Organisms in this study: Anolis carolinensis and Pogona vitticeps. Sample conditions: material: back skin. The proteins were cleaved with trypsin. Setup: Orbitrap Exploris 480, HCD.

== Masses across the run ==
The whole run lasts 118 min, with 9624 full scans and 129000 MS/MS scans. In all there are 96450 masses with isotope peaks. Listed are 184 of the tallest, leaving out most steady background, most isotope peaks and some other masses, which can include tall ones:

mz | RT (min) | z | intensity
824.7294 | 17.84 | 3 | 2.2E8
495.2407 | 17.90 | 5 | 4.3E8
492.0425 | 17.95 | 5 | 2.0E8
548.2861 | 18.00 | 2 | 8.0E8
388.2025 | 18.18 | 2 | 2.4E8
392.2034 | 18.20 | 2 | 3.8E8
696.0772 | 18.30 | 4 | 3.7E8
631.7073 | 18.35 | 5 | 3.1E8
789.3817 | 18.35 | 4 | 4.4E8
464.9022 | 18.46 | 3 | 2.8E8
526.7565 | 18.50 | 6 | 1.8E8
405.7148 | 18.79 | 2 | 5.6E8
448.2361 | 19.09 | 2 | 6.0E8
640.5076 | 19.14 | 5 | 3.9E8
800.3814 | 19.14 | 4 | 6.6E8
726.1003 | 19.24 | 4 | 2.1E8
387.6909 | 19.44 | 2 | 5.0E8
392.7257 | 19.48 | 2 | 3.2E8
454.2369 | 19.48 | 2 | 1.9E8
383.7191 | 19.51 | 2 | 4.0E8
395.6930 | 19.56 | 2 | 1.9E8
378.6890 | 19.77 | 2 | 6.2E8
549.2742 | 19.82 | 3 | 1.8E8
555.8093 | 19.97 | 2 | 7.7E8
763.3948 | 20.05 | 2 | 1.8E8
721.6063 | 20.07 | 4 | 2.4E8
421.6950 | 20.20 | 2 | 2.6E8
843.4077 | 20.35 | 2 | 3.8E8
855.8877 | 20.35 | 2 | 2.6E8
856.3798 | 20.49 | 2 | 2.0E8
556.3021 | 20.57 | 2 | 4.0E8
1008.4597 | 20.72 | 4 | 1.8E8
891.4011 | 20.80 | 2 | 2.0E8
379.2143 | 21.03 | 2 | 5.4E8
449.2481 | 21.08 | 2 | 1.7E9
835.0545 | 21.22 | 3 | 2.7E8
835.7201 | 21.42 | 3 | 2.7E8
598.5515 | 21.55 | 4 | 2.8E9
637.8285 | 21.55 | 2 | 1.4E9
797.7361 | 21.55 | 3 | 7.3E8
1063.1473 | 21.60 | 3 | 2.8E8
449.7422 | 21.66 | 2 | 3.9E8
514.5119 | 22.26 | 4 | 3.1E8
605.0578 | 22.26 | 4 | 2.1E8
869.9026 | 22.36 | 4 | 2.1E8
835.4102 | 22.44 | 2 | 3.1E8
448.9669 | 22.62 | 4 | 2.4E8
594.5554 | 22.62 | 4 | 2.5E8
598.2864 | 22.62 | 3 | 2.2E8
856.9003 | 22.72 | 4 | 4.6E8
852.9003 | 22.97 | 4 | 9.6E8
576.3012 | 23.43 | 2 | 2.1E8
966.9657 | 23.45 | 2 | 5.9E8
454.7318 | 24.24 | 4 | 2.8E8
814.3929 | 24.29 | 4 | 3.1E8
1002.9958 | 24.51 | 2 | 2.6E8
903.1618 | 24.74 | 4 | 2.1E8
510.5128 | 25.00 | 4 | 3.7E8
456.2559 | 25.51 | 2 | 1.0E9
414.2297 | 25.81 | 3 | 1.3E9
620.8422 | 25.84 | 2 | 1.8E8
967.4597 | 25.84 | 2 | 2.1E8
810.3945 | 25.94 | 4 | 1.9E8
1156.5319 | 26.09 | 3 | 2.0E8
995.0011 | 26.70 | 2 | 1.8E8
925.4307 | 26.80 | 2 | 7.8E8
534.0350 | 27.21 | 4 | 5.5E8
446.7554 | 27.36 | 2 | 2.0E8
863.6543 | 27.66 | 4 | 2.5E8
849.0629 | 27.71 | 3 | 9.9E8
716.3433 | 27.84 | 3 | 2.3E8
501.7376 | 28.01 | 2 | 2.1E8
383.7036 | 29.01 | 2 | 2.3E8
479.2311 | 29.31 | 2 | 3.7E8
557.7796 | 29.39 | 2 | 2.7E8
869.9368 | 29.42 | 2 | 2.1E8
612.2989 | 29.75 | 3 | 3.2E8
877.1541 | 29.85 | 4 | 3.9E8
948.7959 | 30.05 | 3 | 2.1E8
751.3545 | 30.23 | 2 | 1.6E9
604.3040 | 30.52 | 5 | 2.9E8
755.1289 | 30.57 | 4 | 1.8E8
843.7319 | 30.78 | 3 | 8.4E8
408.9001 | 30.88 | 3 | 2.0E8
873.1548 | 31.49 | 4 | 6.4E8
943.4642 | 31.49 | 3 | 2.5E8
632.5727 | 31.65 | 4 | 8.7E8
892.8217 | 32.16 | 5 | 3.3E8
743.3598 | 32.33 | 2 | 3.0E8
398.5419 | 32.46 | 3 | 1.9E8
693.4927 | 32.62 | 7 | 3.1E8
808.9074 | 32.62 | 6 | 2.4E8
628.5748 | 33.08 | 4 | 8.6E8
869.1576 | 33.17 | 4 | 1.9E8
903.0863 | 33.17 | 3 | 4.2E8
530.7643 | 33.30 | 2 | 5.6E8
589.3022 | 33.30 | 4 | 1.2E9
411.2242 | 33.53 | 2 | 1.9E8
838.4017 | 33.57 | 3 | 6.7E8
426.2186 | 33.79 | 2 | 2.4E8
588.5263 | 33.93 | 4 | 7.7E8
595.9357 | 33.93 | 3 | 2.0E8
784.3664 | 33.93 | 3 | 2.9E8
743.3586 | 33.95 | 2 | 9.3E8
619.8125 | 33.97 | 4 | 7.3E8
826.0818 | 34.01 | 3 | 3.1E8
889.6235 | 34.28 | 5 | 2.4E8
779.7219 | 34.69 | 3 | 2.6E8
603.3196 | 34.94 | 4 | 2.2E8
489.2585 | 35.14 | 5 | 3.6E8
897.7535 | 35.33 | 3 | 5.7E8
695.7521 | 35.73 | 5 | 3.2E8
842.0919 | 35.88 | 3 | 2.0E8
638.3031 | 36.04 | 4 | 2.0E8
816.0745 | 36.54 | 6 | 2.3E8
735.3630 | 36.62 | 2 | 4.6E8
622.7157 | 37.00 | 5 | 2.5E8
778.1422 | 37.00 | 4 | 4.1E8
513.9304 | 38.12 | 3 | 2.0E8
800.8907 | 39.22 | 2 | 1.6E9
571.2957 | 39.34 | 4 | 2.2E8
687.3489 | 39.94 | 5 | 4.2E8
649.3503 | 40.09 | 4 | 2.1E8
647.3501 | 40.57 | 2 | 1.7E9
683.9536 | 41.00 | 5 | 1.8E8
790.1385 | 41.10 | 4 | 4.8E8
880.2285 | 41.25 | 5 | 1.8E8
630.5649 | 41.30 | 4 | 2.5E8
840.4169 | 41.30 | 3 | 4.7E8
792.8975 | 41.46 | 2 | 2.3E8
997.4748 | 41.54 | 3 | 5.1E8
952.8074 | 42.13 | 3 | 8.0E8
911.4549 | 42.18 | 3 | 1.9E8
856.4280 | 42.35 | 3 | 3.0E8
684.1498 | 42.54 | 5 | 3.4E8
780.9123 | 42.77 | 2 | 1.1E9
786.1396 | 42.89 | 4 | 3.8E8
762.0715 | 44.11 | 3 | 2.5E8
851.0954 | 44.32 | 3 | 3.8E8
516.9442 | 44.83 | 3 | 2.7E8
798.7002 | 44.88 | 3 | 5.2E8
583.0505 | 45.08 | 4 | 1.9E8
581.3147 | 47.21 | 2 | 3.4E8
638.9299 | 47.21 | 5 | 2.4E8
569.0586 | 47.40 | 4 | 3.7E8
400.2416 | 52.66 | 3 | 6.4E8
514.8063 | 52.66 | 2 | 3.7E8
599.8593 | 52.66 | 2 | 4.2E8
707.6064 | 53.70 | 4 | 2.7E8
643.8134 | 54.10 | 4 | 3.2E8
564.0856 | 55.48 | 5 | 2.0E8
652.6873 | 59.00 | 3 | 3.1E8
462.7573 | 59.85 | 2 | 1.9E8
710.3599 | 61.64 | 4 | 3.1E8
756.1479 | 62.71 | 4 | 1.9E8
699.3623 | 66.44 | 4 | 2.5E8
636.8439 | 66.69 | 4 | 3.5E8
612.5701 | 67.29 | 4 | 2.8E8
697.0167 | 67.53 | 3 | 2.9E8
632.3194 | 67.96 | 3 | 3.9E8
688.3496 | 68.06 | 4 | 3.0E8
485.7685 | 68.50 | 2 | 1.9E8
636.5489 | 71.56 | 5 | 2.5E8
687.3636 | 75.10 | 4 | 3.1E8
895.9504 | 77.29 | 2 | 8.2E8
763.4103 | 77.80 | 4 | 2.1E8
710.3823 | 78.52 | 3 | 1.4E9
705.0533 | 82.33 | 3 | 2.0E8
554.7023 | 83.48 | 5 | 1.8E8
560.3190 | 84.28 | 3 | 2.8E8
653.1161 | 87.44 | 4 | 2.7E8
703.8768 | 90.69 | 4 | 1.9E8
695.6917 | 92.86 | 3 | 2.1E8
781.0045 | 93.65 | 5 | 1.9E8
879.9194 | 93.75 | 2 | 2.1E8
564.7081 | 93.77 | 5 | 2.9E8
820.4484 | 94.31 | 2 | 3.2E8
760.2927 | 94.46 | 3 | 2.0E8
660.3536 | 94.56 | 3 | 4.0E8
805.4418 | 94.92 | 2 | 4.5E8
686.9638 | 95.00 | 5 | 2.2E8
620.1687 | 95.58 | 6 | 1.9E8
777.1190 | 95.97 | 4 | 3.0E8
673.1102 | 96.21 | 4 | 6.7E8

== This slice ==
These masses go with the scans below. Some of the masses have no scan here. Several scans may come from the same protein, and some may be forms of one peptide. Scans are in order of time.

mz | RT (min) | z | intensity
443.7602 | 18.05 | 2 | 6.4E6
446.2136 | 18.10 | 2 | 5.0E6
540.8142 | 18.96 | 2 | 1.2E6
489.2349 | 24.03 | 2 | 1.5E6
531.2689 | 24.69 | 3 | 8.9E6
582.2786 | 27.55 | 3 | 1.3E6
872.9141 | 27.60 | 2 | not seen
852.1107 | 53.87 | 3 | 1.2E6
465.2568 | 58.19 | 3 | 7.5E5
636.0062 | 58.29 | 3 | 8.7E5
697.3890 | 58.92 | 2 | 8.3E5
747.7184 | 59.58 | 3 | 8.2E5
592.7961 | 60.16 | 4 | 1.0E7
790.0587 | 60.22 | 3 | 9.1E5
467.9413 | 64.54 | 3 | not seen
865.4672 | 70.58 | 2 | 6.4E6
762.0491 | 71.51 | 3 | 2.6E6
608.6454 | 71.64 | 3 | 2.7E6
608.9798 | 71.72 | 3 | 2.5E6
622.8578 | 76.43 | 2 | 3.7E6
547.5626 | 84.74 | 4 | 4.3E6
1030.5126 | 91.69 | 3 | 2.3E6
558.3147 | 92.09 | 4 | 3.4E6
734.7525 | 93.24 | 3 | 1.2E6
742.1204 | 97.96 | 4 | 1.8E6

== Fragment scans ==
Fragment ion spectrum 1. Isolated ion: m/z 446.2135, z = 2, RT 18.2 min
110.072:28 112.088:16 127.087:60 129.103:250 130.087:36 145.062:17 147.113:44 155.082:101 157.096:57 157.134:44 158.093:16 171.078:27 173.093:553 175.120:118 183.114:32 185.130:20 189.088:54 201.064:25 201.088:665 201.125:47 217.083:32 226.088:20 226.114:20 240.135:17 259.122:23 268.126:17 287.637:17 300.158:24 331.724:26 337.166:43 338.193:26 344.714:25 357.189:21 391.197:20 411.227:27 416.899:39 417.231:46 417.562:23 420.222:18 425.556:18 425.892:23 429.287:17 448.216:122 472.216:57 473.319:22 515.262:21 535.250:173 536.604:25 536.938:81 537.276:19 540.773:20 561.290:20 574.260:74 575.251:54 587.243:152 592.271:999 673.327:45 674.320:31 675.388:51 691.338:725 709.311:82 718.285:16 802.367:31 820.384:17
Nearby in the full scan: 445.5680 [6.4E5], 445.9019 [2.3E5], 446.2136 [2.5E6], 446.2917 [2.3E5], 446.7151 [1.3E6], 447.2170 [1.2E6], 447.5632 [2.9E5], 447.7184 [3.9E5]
Sequence: AEVGSGSER
Assignment confidence: firm, 99%
Alternative assignments: none in contention
Peaks accounted for: immonium R-NH3 112.088; internal-VG-CO 129.103; internal-GS 145.062; internal-VG 157.096; y1-NH3 158.093; a2 173.093; y1 175.120; internal-SE-CO 189.088; b2 201.088; internal-SE 217.083; y5-H2O++ 259.122; y5++ 268.126; y6-H2O++ 287.637; b3 300.158; y7-H2O++ 337.166; y3 391.197; y4 448.216; y5 535.250; y6-H2O 574.260; y6-NH3 575.251; y6 592.271; y7-H2O 673.327; y7-NH3 674.320; y7 691.338; y8-H2O 802.367; y8 820.384

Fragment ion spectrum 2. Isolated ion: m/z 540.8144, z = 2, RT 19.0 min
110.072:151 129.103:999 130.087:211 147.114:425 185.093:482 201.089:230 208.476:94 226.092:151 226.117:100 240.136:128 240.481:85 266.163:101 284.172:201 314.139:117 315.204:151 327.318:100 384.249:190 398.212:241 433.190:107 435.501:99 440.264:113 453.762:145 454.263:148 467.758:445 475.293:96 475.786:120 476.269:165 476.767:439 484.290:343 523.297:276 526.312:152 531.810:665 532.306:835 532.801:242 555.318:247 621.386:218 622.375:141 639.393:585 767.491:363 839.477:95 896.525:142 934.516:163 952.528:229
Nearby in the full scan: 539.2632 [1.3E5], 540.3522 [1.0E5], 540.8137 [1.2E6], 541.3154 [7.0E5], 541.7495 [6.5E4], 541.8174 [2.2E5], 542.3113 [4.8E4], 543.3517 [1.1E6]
Sequence: [Acetyl]-AAEKLKNHK
Assignment confidence: firm, 99%
Alternative assignments: none in contention
Peaks accounted for: immonium H 110.072; y1-H2O 129.103; y1-NH3 130.087; y1 147.114; b2 185.093; internal-AE 201.089; y2-H2O 266.163; y2 284.172; b3 314.139; y6++ 384.249; y3 398.212; y7-NH3++ 440.264; b8++ 467.758; y8++ 484.290; y4 526.312; p-H2O++ 531.810; p-NH3++ 532.306; b5 555.318; y5-NH3 622.375; y5 639.393; y6 767.491; y7 896.525; b8 934.516

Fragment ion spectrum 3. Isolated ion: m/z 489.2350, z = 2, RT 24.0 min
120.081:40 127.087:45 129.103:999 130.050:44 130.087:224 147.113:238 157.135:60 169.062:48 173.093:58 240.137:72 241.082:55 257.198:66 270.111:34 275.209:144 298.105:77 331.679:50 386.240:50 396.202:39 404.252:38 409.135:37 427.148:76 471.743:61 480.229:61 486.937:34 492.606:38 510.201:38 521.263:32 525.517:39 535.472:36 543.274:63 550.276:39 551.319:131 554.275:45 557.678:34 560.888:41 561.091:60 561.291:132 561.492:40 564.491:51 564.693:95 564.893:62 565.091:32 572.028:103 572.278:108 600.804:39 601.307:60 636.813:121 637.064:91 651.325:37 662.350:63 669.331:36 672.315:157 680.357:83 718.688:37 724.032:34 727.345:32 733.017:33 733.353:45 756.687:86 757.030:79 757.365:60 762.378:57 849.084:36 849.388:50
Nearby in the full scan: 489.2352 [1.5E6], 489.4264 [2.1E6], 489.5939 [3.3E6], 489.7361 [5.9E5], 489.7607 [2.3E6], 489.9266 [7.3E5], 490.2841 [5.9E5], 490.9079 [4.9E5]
Sequence: [Gln->pyro-Glu]-QGEEFEKK
Assignment confidence: firm, 99%
Alternative assignments: none in contention
Peaks accounted for: immonium F 120.081; y1-H2O 129.103; y1-NH3 130.087; y1 147.113; b2 169.062; y2-H2O 257.198; a3 270.111; y2 275.209; b3 298.105; y5-H2O++ 331.679; y3-H2O 386.240; y6-H2O++ 396.202; y3 404.252; b4-H2O 409.135; b4 427.148; p-H2O++ 480.229; y4 551.319; y5-H2O 662.350; y5 680.357

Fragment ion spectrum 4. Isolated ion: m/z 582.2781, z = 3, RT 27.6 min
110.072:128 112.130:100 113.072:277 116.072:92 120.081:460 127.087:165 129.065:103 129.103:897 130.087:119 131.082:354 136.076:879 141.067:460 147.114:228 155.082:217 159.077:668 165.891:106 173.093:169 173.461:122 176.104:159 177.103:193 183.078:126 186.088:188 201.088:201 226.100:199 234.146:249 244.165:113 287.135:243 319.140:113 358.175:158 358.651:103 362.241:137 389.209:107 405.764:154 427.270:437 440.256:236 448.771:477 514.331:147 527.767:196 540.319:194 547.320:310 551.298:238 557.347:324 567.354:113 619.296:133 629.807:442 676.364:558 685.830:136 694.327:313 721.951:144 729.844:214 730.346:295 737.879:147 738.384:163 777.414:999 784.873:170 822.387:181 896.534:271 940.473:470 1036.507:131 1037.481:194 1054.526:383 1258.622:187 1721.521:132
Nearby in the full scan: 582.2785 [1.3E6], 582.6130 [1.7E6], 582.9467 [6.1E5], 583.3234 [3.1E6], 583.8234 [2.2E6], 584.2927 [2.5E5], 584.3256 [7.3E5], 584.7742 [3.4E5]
Sequence: TGQAEGFNYTEANKSK
Assignment confidence: firm, 99%
Alternative assignments: none in contention
Peaks accounted for: immonium F 120.081; y1-H2O 129.103; y1-NH3 130.087; a2 131.082; immonium Y 136.076; b2-H2O 141.067; y1 147.114; b2 159.077; internal-AE-CO 173.093; internal-AE-H2O 183.078; internal-GQ 186.088; internal-AE 201.088; y2 234.146; b3 287.135; internal-GFN 319.140; b4 358.175; y3 362.241; y7++ 389.209; y9++ 527.767; y5 547.320; y11++ 629.807; y6 676.364; y12++ 694.327; y13++ 729.844; y13++ isotope 730.346; y7 777.414; y14-H2O++ 784.873; y15++ 822.387; y8 940.473; y9-H2O 1036.507; y9-NH3 1037.481; y9 1054.526; y11 1258.622

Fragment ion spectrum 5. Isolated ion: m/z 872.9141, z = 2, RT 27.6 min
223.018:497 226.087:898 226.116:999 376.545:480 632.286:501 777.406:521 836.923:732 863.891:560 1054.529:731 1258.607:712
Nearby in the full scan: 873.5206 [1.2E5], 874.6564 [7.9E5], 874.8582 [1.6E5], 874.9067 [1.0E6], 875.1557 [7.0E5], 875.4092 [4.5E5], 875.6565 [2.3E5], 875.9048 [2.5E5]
Same neutral mass as scan 4, at another charge and at about the same time. Shared peaks include scan 4's y7, y9 and y11.
Sequence: TGQAEGFNYTEANKSK
Assignment confidence: tentative, 60%
Alternative assignments: another sequence or form, tentative, 40%
Peaks accounted for: y7 777.406; p-H2O++ 863.891; y9 1054.529; y11 1258.607

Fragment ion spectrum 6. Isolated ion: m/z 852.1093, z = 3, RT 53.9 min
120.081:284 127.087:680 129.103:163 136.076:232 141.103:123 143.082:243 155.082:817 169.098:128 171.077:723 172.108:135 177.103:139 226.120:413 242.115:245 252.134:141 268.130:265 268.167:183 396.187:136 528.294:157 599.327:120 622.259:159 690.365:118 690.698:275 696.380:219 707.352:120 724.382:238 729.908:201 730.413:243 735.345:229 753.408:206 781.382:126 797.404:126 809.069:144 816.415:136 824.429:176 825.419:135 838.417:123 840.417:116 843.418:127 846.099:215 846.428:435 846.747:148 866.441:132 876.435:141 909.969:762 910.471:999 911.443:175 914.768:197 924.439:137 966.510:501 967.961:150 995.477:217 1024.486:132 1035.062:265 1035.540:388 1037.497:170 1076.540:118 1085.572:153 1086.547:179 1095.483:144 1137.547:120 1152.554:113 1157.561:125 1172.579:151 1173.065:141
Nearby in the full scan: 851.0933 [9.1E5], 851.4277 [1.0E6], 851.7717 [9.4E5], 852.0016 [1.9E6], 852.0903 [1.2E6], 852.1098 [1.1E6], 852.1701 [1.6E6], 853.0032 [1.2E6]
Sequence: YGYTHLSTGDLLRAEVGSGSERGK with an M+1 precursor
Assignment confidence: good, 85%
Alternative assignments: another sequence or form, speculative, 15%
Peaks accounted for: y1-H2O 129.103; immonium Y 136.076; y3-NH3++ 172.108; b5 622.259; a6 707.352; y14++ 729.908; y14++ isotope 730.413; b6 735.345; y23+++ 797.404; p-NH3+++ 846.099; p-NH3+++ isotope 846.428; y17++ 866.441; y18++ 909.969; y18++ isotope 910.471; y19++ 966.510; b20-NH3++ 1024.486; y11 1076.540; y21++ 1085.572; b10 1095.483

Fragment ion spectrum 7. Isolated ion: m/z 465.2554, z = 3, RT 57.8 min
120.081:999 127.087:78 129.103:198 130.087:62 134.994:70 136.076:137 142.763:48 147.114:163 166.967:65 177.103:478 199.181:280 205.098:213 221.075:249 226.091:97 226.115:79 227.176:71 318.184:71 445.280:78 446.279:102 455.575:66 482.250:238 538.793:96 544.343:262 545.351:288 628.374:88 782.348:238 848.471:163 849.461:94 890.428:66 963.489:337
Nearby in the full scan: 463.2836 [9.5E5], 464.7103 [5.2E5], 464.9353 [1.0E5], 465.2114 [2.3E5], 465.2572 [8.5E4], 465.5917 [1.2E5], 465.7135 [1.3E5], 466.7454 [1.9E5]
Sequence: GFLIDGYPREVK
Assignment confidence: firm, 99%
Alternative assignments: none in contention
Peaks accounted for: immonium F 120.081; y1-H2O 129.103; y1-NH3 130.087; immonium Y 136.076; y1 147.114; a2 177.103; internal-LI-CO 199.181; b2 205.098; internal-LI 227.176; b3 318.184; y8++ 482.250; y9++ 538.793; y5 628.374; y7 848.471; y8 963.489

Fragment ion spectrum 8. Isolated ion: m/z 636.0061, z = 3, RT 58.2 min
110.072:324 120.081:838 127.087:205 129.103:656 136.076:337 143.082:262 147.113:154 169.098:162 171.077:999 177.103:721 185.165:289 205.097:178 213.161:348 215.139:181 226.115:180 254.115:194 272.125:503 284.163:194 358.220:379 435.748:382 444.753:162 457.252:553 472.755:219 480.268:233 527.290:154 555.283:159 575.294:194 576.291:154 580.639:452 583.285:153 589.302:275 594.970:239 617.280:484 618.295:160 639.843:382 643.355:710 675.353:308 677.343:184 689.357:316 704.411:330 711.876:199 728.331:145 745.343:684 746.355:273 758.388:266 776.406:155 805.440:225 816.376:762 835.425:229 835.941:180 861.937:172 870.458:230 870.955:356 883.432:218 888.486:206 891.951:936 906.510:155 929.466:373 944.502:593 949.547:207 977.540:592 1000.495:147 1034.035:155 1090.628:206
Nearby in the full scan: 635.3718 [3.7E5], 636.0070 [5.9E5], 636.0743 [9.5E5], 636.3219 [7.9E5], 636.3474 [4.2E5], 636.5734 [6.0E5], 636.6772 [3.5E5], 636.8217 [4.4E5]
Sequence: TRLYGITTALAQC[Carbamidomethyl]PQGR
Assignment confidence: good, 90%
Alternative assignments: none in contention
Peaks accounted for: immonium Y 136.076; b8-H2O++ 444.753; y4 457.252; b9-H2O++ 480.268; y5 617.280; b6 704.411; y6 745.343; y7 816.376; b8-H2O 888.486; b8 906.510; y8 929.466; a9 949.547; b9 977.540; y9 1000.495; b10 1090.628

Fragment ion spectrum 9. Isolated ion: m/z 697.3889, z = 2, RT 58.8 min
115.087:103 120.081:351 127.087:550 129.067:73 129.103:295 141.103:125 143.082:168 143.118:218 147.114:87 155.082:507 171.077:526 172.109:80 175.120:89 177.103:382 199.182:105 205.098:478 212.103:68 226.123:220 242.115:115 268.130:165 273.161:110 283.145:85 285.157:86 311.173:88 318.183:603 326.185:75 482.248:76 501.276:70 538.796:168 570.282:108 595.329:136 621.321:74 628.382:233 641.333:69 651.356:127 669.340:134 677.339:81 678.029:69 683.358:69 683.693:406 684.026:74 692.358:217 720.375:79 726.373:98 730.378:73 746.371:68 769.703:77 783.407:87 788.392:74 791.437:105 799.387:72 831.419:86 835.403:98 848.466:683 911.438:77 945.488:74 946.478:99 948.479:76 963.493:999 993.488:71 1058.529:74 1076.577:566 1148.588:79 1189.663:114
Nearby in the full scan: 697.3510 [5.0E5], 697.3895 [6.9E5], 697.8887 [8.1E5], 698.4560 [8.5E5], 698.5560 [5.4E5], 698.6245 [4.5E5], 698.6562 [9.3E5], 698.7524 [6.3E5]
The same neutral mass as scan 7, in a different charge state. Shared peaks include scan 7's b2, b3, y1, y5, y7, y8, y8++ and y9++.
Sequence: GFLIDGYPREVK
Assignment confidence: good, 90%
Alternative assignments: none in contention
Peaks accounted for: immonium F 120.081; y1-H2O 129.103; y1 147.114; a2 177.103; b2 205.098; b3 318.183; y8++ 482.248; y9++ 538.796; y10++ 595.329; y5 628.382; y6 791.437; y7 848.466; y8-H2O 945.488; y8-NH3 946.478; y8 963.493; y9 1076.577; b10 1148.588; y10 1189.663

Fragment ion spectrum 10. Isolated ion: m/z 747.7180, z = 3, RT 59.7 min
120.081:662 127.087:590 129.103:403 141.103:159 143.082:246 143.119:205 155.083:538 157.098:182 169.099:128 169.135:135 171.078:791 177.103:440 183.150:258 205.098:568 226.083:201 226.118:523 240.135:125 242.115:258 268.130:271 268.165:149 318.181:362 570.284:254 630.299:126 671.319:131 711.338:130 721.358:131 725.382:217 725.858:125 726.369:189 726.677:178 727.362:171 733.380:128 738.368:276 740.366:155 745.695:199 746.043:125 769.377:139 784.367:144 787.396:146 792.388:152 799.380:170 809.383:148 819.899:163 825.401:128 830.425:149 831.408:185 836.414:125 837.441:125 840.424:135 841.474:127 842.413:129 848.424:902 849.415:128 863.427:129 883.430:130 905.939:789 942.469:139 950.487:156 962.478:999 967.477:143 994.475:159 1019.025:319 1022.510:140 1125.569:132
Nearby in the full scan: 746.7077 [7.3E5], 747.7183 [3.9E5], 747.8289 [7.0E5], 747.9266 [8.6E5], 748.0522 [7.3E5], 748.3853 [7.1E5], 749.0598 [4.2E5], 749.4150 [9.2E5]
Against scan 9, this peptide measures about 847.37 Da heavier. Shared peaks include that scan's b2 and b3. Shifted by that mass, divided by the ion's charge: scan 9's y1 to 994.475 (y8 here), y8++ to 905.939 (y15++ here), y9++ to 962.478 (y16++ here), y10++ to 1019.025 (y17++ here).
Sequence: GFLIDGYPREVKQGEEFEK
Assignment confidence: good, 90%
Alternative assignments: none in contention
Peaks accounted for: immonium F 120.081; y1-H2O 129.103; a2 177.103; b2 205.098; b3 318.181; y12++ 738.368; y13++ 819.899; b15-H2O++ 836.414; y14++ 848.424; b8 863.427; y15++ 905.939; y16++ 962.478; y8 994.475; y17++ 1019.025

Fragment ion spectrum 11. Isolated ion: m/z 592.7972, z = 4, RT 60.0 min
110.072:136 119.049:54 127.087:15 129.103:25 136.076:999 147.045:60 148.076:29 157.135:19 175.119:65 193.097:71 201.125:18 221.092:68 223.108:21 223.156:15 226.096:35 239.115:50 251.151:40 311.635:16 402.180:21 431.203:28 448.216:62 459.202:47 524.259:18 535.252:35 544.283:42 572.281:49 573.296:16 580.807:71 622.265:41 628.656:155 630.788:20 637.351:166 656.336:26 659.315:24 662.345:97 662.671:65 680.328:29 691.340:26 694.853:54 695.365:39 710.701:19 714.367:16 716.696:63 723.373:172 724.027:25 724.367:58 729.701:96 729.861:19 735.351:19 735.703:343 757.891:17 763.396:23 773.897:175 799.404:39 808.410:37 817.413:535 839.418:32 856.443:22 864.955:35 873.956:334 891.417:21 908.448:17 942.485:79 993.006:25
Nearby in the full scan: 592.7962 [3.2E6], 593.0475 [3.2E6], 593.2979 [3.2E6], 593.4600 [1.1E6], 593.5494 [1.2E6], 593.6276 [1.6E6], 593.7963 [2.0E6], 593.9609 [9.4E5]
Relative to scan 1, this peptide measures about 1476.75 Da heavier. The peaks in common include scan 1's y1, y4, y5 and y7.
Sequence: YGYTHLSTGDLLRAEVGSGSER
Assignment confidence: firm, 99%
Alternative assignments: none in contention
Peaks accounted for: immonium H 110.072; immonium Y 136.076; y1 175.119; a2 193.097; internal-LS 201.125; b2 221.092; internal-HL-CO 223.156; internal-TH 239.115; internal-HL 251.151; b5++ 311.635; y8-NH3++ 402.180; y4 448.216; internal-GYTH 459.202; y10++ 524.259; y5 535.252; y11++ 580.807; b5 622.265; y18+++ 628.656; y12++ 637.351; y19+++ 662.345; y7 691.340; y13++ 694.853; y14-H2O++ 714.367; y20+++ 716.696; y14++ 723.373; b6 735.351; y21+++ 735.703; y15++ 773.897; y16-H2O++ 808.410; y16++ 817.413; b15++ 839.418; y17-H2O++ 864.955; y17++ 873.956; y9 891.417; b17-H2O++ 908.448; y18++ 942.485; y19++ 993.006

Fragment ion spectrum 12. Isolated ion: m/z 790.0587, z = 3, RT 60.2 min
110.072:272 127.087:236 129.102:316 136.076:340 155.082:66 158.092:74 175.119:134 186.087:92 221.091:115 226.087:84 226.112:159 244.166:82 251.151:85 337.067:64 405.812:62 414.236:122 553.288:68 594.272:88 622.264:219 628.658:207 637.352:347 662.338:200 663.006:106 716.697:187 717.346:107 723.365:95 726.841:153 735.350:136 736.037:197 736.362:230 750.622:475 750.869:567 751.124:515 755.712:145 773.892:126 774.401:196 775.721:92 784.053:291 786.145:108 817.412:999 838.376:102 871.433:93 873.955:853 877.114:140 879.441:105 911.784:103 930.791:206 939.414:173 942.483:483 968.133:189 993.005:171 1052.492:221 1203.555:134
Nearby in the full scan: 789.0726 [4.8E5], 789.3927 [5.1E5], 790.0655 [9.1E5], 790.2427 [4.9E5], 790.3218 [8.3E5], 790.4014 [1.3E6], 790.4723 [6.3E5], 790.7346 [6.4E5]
Same neutral mass as scan 11, at another charge and at about the same time. Recurring here: that scan's y14++, y15++, y16++, y17++, y18++, y19++, y19+++ and y20+++.
Sequence: YGYTHLSTGDLLRAEVGSGSER
Assignment confidence: good, 90%
Alternative assignments: none in contention
Peaks accounted for: immonium H 110.072; immonium Y 136.076; y1-NH3 158.092; y1 175.119; b2 221.091; internal-HL 251.151; a5 594.272; b5 622.264; y12++ 637.352; y19+++ 662.338; y20+++ 716.697; b6-H2O 717.346; y14++ 723.365; b6 735.350; y15++ 773.892; y15++ isotope 774.401; p-H2O+++ 784.053; y16++ 817.412; y17++ 873.955; y18++ 942.483; y19++ 993.005

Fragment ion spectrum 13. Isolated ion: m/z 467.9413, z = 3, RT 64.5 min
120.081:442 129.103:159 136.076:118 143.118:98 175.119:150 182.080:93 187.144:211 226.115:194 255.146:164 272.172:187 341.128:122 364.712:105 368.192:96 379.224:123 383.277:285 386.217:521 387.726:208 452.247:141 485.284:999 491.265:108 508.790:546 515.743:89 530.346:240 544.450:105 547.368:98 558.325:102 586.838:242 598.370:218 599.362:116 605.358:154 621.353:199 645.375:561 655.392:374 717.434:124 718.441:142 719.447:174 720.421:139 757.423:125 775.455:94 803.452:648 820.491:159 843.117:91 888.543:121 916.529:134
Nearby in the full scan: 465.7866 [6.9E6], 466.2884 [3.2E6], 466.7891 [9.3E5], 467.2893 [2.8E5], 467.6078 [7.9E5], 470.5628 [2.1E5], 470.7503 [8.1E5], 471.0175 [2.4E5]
Sequence: RILFDTGLVNPR with an M+1 precursor
Assignment confidence: firm, 99%
Alternative assignments: none in contention
Peaks accounted for: immonium F 120.081; y1 175.119; y2-NH3 255.146; y2 272.172; b6-H2O++ 364.712; b3 383.277; y3 386.217; y4 485.284; b4 530.346; y5 598.370; b5 645.375; y6 655.392; a7 775.455; b7 803.452; b8 916.529

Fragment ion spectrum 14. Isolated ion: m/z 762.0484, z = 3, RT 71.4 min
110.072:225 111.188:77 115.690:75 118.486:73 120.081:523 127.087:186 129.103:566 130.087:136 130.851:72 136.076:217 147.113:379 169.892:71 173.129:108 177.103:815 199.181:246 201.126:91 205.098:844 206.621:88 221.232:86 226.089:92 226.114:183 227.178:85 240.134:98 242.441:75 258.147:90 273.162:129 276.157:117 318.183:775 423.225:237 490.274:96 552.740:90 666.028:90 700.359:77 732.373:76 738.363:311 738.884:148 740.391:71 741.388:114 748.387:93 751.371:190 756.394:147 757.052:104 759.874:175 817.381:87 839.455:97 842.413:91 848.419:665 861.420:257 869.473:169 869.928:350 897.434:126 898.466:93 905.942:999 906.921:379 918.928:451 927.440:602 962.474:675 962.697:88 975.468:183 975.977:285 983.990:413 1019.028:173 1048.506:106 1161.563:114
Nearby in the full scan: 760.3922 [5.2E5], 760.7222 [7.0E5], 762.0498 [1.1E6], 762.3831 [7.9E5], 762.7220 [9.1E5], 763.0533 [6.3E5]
Sequence: GFLIDGYPREVK[Carbamyl]QGEEFEK
Assignment confidence: speculative, 25%
Alternative assignments: another sequence or form, fair, 75%
Peaks accounted for: immonium F 120.081; y1-H2O 129.103; y1-NH3 130.087; immonium Y 136.076; y1 147.113; a2 177.103; internal-LI-CO 199.181; b2 205.098; internal-LI 227.178; y2-H2O 258.147; y2 276.157; b3 318.183; y3 423.225; y12-NH3++ 751.371; y14-NH3++ 861.420; y14++ 869.928; y15-NH3++ 918.928; y15++ 927.440; y16-NH3++ 975.468; y16-NH3++ isotope 975.977; y16++ 983.990

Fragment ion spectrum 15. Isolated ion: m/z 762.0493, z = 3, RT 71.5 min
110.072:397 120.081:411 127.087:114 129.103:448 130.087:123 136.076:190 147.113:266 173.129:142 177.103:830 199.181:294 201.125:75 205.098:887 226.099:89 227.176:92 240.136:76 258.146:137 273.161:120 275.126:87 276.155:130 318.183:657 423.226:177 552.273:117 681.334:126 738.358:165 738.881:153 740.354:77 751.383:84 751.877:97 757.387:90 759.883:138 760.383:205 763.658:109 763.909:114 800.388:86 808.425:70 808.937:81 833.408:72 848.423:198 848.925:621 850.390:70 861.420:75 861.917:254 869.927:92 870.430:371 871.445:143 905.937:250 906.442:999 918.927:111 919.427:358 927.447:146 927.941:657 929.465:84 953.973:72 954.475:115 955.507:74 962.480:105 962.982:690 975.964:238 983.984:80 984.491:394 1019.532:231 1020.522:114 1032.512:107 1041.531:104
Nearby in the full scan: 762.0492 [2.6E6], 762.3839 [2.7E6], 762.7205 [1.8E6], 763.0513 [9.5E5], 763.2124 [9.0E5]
Relative to scan 10, the neutral mass is about 42.99 Da heavier. Shared peaks include that scan's b2 and b3. Shifted by that mass, divided by the ion's charge: that scan's y14++ to 869.927, y15++ to 927.447, y16++ to 983.984.
Sequence: GFLIDGYPREVK[Carbamyl]QGEEFEK
Assignment confidence: fair, 80%
Alternative assignments: another sequence or form, speculative, 20%
Peaks accounted for: immonium F 120.081; y1-H2O 129.103; y1-NH3 130.087; immonium Y 136.076; y1 147.113; a2 177.103; b2 205.098; y2-H2O 258.146; y2 276.155; b3 318.183; y3 423.226; y4 552.273; y12++ 759.883; y12++ isotope 760.383; y14-NH3++ 861.420; y14++ 869.927; y15-NH3++ 918.927; y15++ 927.447; y16++ 983.984; b9 1019.532

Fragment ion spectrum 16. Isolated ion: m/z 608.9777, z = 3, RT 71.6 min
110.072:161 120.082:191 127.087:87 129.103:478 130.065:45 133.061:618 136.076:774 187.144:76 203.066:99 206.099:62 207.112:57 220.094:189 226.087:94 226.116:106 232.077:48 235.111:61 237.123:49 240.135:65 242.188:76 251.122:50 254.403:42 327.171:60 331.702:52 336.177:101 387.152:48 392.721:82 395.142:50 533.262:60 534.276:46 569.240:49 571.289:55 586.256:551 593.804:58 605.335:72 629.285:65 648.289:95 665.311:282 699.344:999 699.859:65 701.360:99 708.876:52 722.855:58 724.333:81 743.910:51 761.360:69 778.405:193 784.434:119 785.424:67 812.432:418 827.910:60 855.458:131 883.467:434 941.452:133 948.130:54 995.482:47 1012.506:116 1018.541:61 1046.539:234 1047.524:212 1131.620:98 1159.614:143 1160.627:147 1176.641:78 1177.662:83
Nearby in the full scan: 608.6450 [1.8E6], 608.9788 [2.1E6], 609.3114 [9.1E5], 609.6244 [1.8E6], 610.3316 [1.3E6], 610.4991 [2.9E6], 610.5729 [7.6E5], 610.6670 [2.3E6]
Sequence: NERADLIAYLKESTSN with an M+1 precursor
Assignment confidence: firm, 99%
Alternative assignments: none in contention
Peaks accounted for: y1 133.061; immonium Y 136.076; y2-NH3 203.066; y2 220.094; internal-LK 242.188; b5-NH3 569.240; b5 586.256; y6-NH3 648.289; y6 665.311; b6 699.344; b12-H2O++ 699.859; b12++ 708.876; y7-NH3 761.360; y7 778.405; a7 784.434; b7 812.432; b8 883.467; y8 941.452; y9-NH3 995.482; y9 1012.506; a9 1018.541; b9 1046.539; a10 1131.620; b10 1159.614; b10 isotope 1160.627

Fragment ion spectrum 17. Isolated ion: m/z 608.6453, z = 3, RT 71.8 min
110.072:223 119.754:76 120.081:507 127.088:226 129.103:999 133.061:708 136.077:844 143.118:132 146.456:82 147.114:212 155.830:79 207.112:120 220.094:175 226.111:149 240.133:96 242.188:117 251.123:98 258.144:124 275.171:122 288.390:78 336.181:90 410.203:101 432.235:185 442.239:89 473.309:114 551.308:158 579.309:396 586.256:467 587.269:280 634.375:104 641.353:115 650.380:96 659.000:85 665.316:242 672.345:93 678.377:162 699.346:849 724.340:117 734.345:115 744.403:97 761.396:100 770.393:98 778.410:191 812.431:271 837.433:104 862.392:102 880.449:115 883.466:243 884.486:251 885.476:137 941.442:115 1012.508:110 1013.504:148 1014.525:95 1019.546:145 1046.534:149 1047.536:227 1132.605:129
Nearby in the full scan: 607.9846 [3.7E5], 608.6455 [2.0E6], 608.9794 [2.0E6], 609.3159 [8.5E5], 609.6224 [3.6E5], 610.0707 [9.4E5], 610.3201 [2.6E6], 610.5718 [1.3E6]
Sequence: NERADLIAYLKESTSN
Assignment confidence: firm, 99%
Alternative assignments: none in contention
Peaks accounted for: y1 133.061; immonium Y 136.077; y2 220.094; b8++ 442.239; b5 586.256; y6 665.316; b6 699.346; y7 778.410; b7 812.431; b15-H2O++ 837.433; b8 883.466; y9 1012.508; b9 1046.534

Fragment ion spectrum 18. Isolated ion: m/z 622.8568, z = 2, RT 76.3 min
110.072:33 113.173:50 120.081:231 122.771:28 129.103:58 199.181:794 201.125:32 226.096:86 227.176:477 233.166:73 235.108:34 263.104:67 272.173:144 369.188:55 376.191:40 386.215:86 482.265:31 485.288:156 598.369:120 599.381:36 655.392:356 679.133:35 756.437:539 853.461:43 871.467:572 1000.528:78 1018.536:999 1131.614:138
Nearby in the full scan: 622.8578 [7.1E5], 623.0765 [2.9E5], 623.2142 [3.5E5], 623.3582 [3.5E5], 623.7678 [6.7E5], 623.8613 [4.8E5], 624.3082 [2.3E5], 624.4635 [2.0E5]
Sequence: ILFDTGLVNPR
Assignment confidence: firm, 99%
Alternative assignments: none in contention
Peaks accounted for: immonium F 120.081; a2 199.181; b2 227.176; internal-FD-CO 235.108; internal-FD 263.104; y2 272.173; y3-NH3 369.188; internal-LFD 376.191; y3 386.215; y4 485.288; y5 598.369; y6 655.392; y7 756.437; y8-H2O 853.461; y8 871.467; y9-H2O 1000.528; y9 1018.536; y10 1131.614

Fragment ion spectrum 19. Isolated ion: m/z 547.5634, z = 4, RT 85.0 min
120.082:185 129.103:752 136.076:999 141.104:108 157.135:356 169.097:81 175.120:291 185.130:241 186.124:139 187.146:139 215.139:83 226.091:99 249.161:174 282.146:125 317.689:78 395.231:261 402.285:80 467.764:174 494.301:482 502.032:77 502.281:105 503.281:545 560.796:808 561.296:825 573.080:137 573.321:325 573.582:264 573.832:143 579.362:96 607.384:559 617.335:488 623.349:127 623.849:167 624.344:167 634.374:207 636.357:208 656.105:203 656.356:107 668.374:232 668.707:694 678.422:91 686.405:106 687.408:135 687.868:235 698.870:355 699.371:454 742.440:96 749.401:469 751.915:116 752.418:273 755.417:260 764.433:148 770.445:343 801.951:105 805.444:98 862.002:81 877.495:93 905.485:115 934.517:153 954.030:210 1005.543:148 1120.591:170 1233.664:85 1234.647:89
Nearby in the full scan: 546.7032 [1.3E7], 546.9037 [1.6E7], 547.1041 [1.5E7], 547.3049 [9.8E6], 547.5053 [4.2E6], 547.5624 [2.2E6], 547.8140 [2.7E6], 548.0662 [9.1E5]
Sequence: IAPPSLVLYIDAGKDTMVKR
Assignment confidence: firm, 99%
Alternative assignments: none in contention
Peaks accounted for: immonium Y 136.076; internal-AP-CO 141.104; a2 157.135; internal-AP 169.097; y1 175.120; b2 185.130; internal-GK 186.124; internal-PPS 282.146; y5++ 317.689; internal-PPSL 395.231; y3 402.285; y8++ 467.764; internal-PPSLV 494.301; y9++ 503.281; y10++ 560.796; y10++ isotope 561.296; internal-PPSLVL 607.384; y11++ 617.335; y5 634.374; y18+++ 668.374; b7 678.422; y12++ 698.870; y12++ isotope 699.371; y6 749.401; y13++ 755.417; y7 877.495; y8 934.517; y10 1120.591; y11 1233.664

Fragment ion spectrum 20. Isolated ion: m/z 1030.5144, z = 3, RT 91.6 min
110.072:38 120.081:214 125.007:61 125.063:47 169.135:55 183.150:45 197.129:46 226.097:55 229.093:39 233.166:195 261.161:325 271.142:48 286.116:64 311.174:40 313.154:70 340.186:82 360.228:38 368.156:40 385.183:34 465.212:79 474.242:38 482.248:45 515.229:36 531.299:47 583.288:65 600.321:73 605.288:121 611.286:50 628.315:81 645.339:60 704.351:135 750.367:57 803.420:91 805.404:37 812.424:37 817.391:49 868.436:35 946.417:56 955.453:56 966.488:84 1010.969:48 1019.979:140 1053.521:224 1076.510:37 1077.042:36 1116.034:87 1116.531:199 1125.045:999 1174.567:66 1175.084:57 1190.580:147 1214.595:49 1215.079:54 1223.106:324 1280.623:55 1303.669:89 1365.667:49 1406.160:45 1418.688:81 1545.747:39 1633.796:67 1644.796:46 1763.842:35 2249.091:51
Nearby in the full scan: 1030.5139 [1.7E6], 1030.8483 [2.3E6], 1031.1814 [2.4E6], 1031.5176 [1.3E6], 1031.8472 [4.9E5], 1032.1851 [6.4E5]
Sequence: IFVGNNPVPIEFENTDLHSYVVMNQGR
Assignment confidence: firm, 99%
Alternative assignments: none in contention
Peaks accounted for: immonium H 110.072; immonium F 120.081; internal-PV-CO 169.135; internal-PV 197.129; internal-NN 229.093; a2 233.166; b2 261.161; internal-VGN 271.142; internal-GNN 286.116; internal-NPV 311.174; internal-PIE 340.186; b3 360.228; internal-VGNN 385.183; y4 474.242; b5 531.299; y5 605.288; b6-NH3 628.315; b6 645.339; y6 704.351; y7 803.420; y14++ 817.391; y16++ 955.453; y8 966.488; y17-H2O++ 1010.969; y17++ 1019.979; y9 1053.521; y18++ 1076.510; y19-H2O++ 1116.034; y19-NH3++ 1116.531; y19++ 1125.045; y20++ 1174.567; y10 1190.580; y21-NH3++ 1214.595; y21++ 1223.106; y11 1303.669; b24++ 1365.667; y25-H2O++ 1406.160; y12 1418.688; y14 1633.796; y19 2249.091

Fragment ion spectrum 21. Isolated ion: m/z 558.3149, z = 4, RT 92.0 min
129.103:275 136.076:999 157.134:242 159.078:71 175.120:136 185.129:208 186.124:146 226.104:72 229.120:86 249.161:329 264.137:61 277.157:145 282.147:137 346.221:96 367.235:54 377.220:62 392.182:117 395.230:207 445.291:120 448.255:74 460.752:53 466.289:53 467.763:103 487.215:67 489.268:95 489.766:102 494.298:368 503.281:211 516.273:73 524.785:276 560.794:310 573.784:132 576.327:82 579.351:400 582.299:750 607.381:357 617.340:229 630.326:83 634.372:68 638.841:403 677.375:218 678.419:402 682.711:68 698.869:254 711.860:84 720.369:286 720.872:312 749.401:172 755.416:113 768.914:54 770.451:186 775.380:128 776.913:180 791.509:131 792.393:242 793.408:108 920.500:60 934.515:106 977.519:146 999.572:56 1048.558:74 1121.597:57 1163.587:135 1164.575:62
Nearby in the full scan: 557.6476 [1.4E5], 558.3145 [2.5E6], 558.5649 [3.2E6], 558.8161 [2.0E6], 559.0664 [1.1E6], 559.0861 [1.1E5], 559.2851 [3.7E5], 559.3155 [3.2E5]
Compared with scan 19, this peptide measures about 43.01 Da heavier. Shared peaks include scan 19's b2, b7 and y1. Moved by the same mass: scan 19's y3 to 445.291, y5 to 677.375, y6 to 792.393, y7 to 920.500, y8 to 977.519.
Sequence: IAPPSLVLYIDAGKDTMVK[Carbamyl]R
Assignment confidence: good, 90%
Alternative assignments: none in contention
Peaks accounted for: immonium Y 136.076; a2 157.134; y1 175.120; b2 185.129; internal-GK 186.124; internal-ID 229.120; internal-LY-CO 249.161; internal-PPS-H2O 264.137; internal-LY 277.157; internal-PPS 282.147; y2 346.221; internal-YID 392.182; internal-PPSL 395.230; y3 445.291; b5-H2O 448.255; y7++ 460.752; y8++ 489.268; y8++ isotope 489.766; internal-PPSLV 494.298; y9-NH3++ 516.273; y9++ 524.785; y10-NH3++ 573.784; y4 576.327; b6 579.351; y10++ 582.299; internal-PPSLVL 607.381; y11-NH3++ 630.326; y11++ 638.841; y5 677.375; b7 678.419; y18+++ 682.711; y12-NH3++ 711.860; y12++ 720.369; y12++ isotope 720.872; b15-NH3++ 768.914; y6-NH3 775.380; y13++ 776.913; b8 791.509; y6 792.393; y7 920.500; b18-NH3++ 934.515; y8 977.519; y9 1048.558; y10 1163.587

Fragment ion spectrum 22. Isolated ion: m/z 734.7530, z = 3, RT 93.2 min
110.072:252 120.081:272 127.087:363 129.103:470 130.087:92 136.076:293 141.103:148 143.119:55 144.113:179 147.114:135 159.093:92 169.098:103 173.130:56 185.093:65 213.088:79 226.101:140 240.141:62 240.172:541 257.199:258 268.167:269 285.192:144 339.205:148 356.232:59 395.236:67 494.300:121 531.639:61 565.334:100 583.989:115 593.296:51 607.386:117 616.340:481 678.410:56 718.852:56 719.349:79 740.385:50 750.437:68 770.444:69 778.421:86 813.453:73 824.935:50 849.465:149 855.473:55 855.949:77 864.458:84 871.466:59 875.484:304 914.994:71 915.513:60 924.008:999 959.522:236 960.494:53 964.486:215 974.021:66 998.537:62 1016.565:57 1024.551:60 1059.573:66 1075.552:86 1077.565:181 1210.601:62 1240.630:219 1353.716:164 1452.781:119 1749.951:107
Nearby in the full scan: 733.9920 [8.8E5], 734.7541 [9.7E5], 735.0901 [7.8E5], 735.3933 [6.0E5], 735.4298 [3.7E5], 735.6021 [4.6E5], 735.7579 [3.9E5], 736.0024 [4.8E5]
Sequence: K[Carbamyl]IAPPSLVLYIDAGKDTMVK
Assignment confidence: good, 90%
Alternative assignments: none in contention
Peaks accounted for: y1-H2O 129.103; y1-NH3 130.087; immonium Y 136.076; internal-AP-CO 141.103; a1 144.113; y1 147.114; internal-AP 169.098; internal-PS 185.093; a2 257.199; b2-NH3 268.167; b2 285.192; b3-NH3 339.205; b3 356.232; internal-PPSLV 494.300; y5 593.296; internal-PPSLVL 607.386; y17+++ 616.340; y7 778.421; y8 849.465; y16++ 875.484; y17-H2O++ 914.994; y17++ 924.008; y18++ 959.522; y9 964.486; y10 1077.565; y11 1240.630; y12 1353.716; y13 1452.781; y16 1749.951

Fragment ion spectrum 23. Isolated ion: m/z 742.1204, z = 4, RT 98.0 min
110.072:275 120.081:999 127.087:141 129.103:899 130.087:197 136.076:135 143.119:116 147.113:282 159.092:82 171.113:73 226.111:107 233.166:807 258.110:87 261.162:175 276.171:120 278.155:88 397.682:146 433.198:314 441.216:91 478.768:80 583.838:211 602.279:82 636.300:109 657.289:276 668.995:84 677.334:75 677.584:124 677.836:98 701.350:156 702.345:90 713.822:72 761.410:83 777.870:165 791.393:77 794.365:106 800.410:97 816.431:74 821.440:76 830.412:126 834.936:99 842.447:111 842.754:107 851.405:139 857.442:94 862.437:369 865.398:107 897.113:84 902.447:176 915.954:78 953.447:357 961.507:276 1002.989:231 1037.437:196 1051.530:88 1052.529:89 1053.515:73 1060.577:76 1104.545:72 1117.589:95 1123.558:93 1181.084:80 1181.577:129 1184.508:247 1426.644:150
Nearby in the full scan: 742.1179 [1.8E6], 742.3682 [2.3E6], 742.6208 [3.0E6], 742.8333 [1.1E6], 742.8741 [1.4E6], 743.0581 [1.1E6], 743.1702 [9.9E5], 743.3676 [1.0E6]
Sequence: not identified

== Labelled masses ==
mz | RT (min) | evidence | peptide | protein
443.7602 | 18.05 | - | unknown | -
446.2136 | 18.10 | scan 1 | AEVGSGSER | AK1
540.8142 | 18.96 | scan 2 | [Acetyl]-AAEKLKNHK | AK1
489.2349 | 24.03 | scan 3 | [Gln->pyro-Glu]-QGEEFEKK | AK1
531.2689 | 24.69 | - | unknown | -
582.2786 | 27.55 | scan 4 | TGQAEGFNYTEANKSK | Cytochrome c (A0A6J0SS38)
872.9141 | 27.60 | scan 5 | TGQAEGFNYTEANKSK (uncertain) | Cytochrome c (A0A6J0SS38), if the peptide is right
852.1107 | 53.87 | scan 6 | YGYTHLSTGDLLRAEVGSGSERGK with an M+1 precursor | AK1
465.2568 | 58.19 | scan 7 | GFLIDGYPREVK | AK1
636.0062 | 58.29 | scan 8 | TRLYGITTALAQC[Carbamidomethyl]PQGR | NID1
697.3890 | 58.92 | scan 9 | GFLIDGYPREVK | AK1
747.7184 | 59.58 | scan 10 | GFLIDGYPREVKQGEEFEK | AK1
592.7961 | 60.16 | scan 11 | YGYTHLSTGDLLRAEVGSGSER | AK1
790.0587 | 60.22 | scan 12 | YGYTHLSTGDLLRAEVGSGSER | AK1
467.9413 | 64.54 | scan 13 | RILFDTGLVNPR with an M+1 precursor | NID1
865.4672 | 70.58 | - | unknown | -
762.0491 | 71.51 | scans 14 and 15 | GFLIDGYPREVK[Carbamyl]QGEEFEK (uncertain) | AK1, if the peptide is right
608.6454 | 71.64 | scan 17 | NERADLIAYLKESTSN | Cytochrome c (A0A6J0SS38)
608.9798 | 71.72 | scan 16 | NERADLIAYLKESTSN with an M+1 precursor | Cytochrome c (A0A6J0SS38)
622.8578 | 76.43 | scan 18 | ILFDTGLVNPR | NID1
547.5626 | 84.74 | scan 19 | IAPPSLVLYIDAGKDTMVKR | AK1
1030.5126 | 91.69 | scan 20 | IFVGNNPVPIEFENTDLHSYVVMNQGR | NID1
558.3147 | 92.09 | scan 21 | IAPPSLVLYIDAGKDTMVK[Carbamyl]R | AK1
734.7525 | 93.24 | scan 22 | K[Carbamyl]IAPPSLVLYIDAGKDTMVK | AK1
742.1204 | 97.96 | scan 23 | unknown | -

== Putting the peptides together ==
- Scans 1, 2, 3, 6, 7, 9, 10, 11, 12, 19, 21 and 22: 9 peptides of Adenylate kinase isoenzyme 1 (AK1, A0A6J0TPN0). These scans cover residues 2-10, 33-56 and 90-129 of its 195 residues. Scans 14 and 15 may belong here too.
- Scans 4, 16 and 17: 2 peptides of Cytochrome c (LOC110072471, A0A6J0SS38). These scans cover residues 41-56 and 90-105 of its 105 residues. Scan 5 may belong here too.
- Scans 8, 13, 18 and 20: 4 peptides of Nidogen-1 (NID1, A0A6J0T6Z0). These scans cover residues 440-466, 1047-1058 and 1184-1200 of its 1238 residues.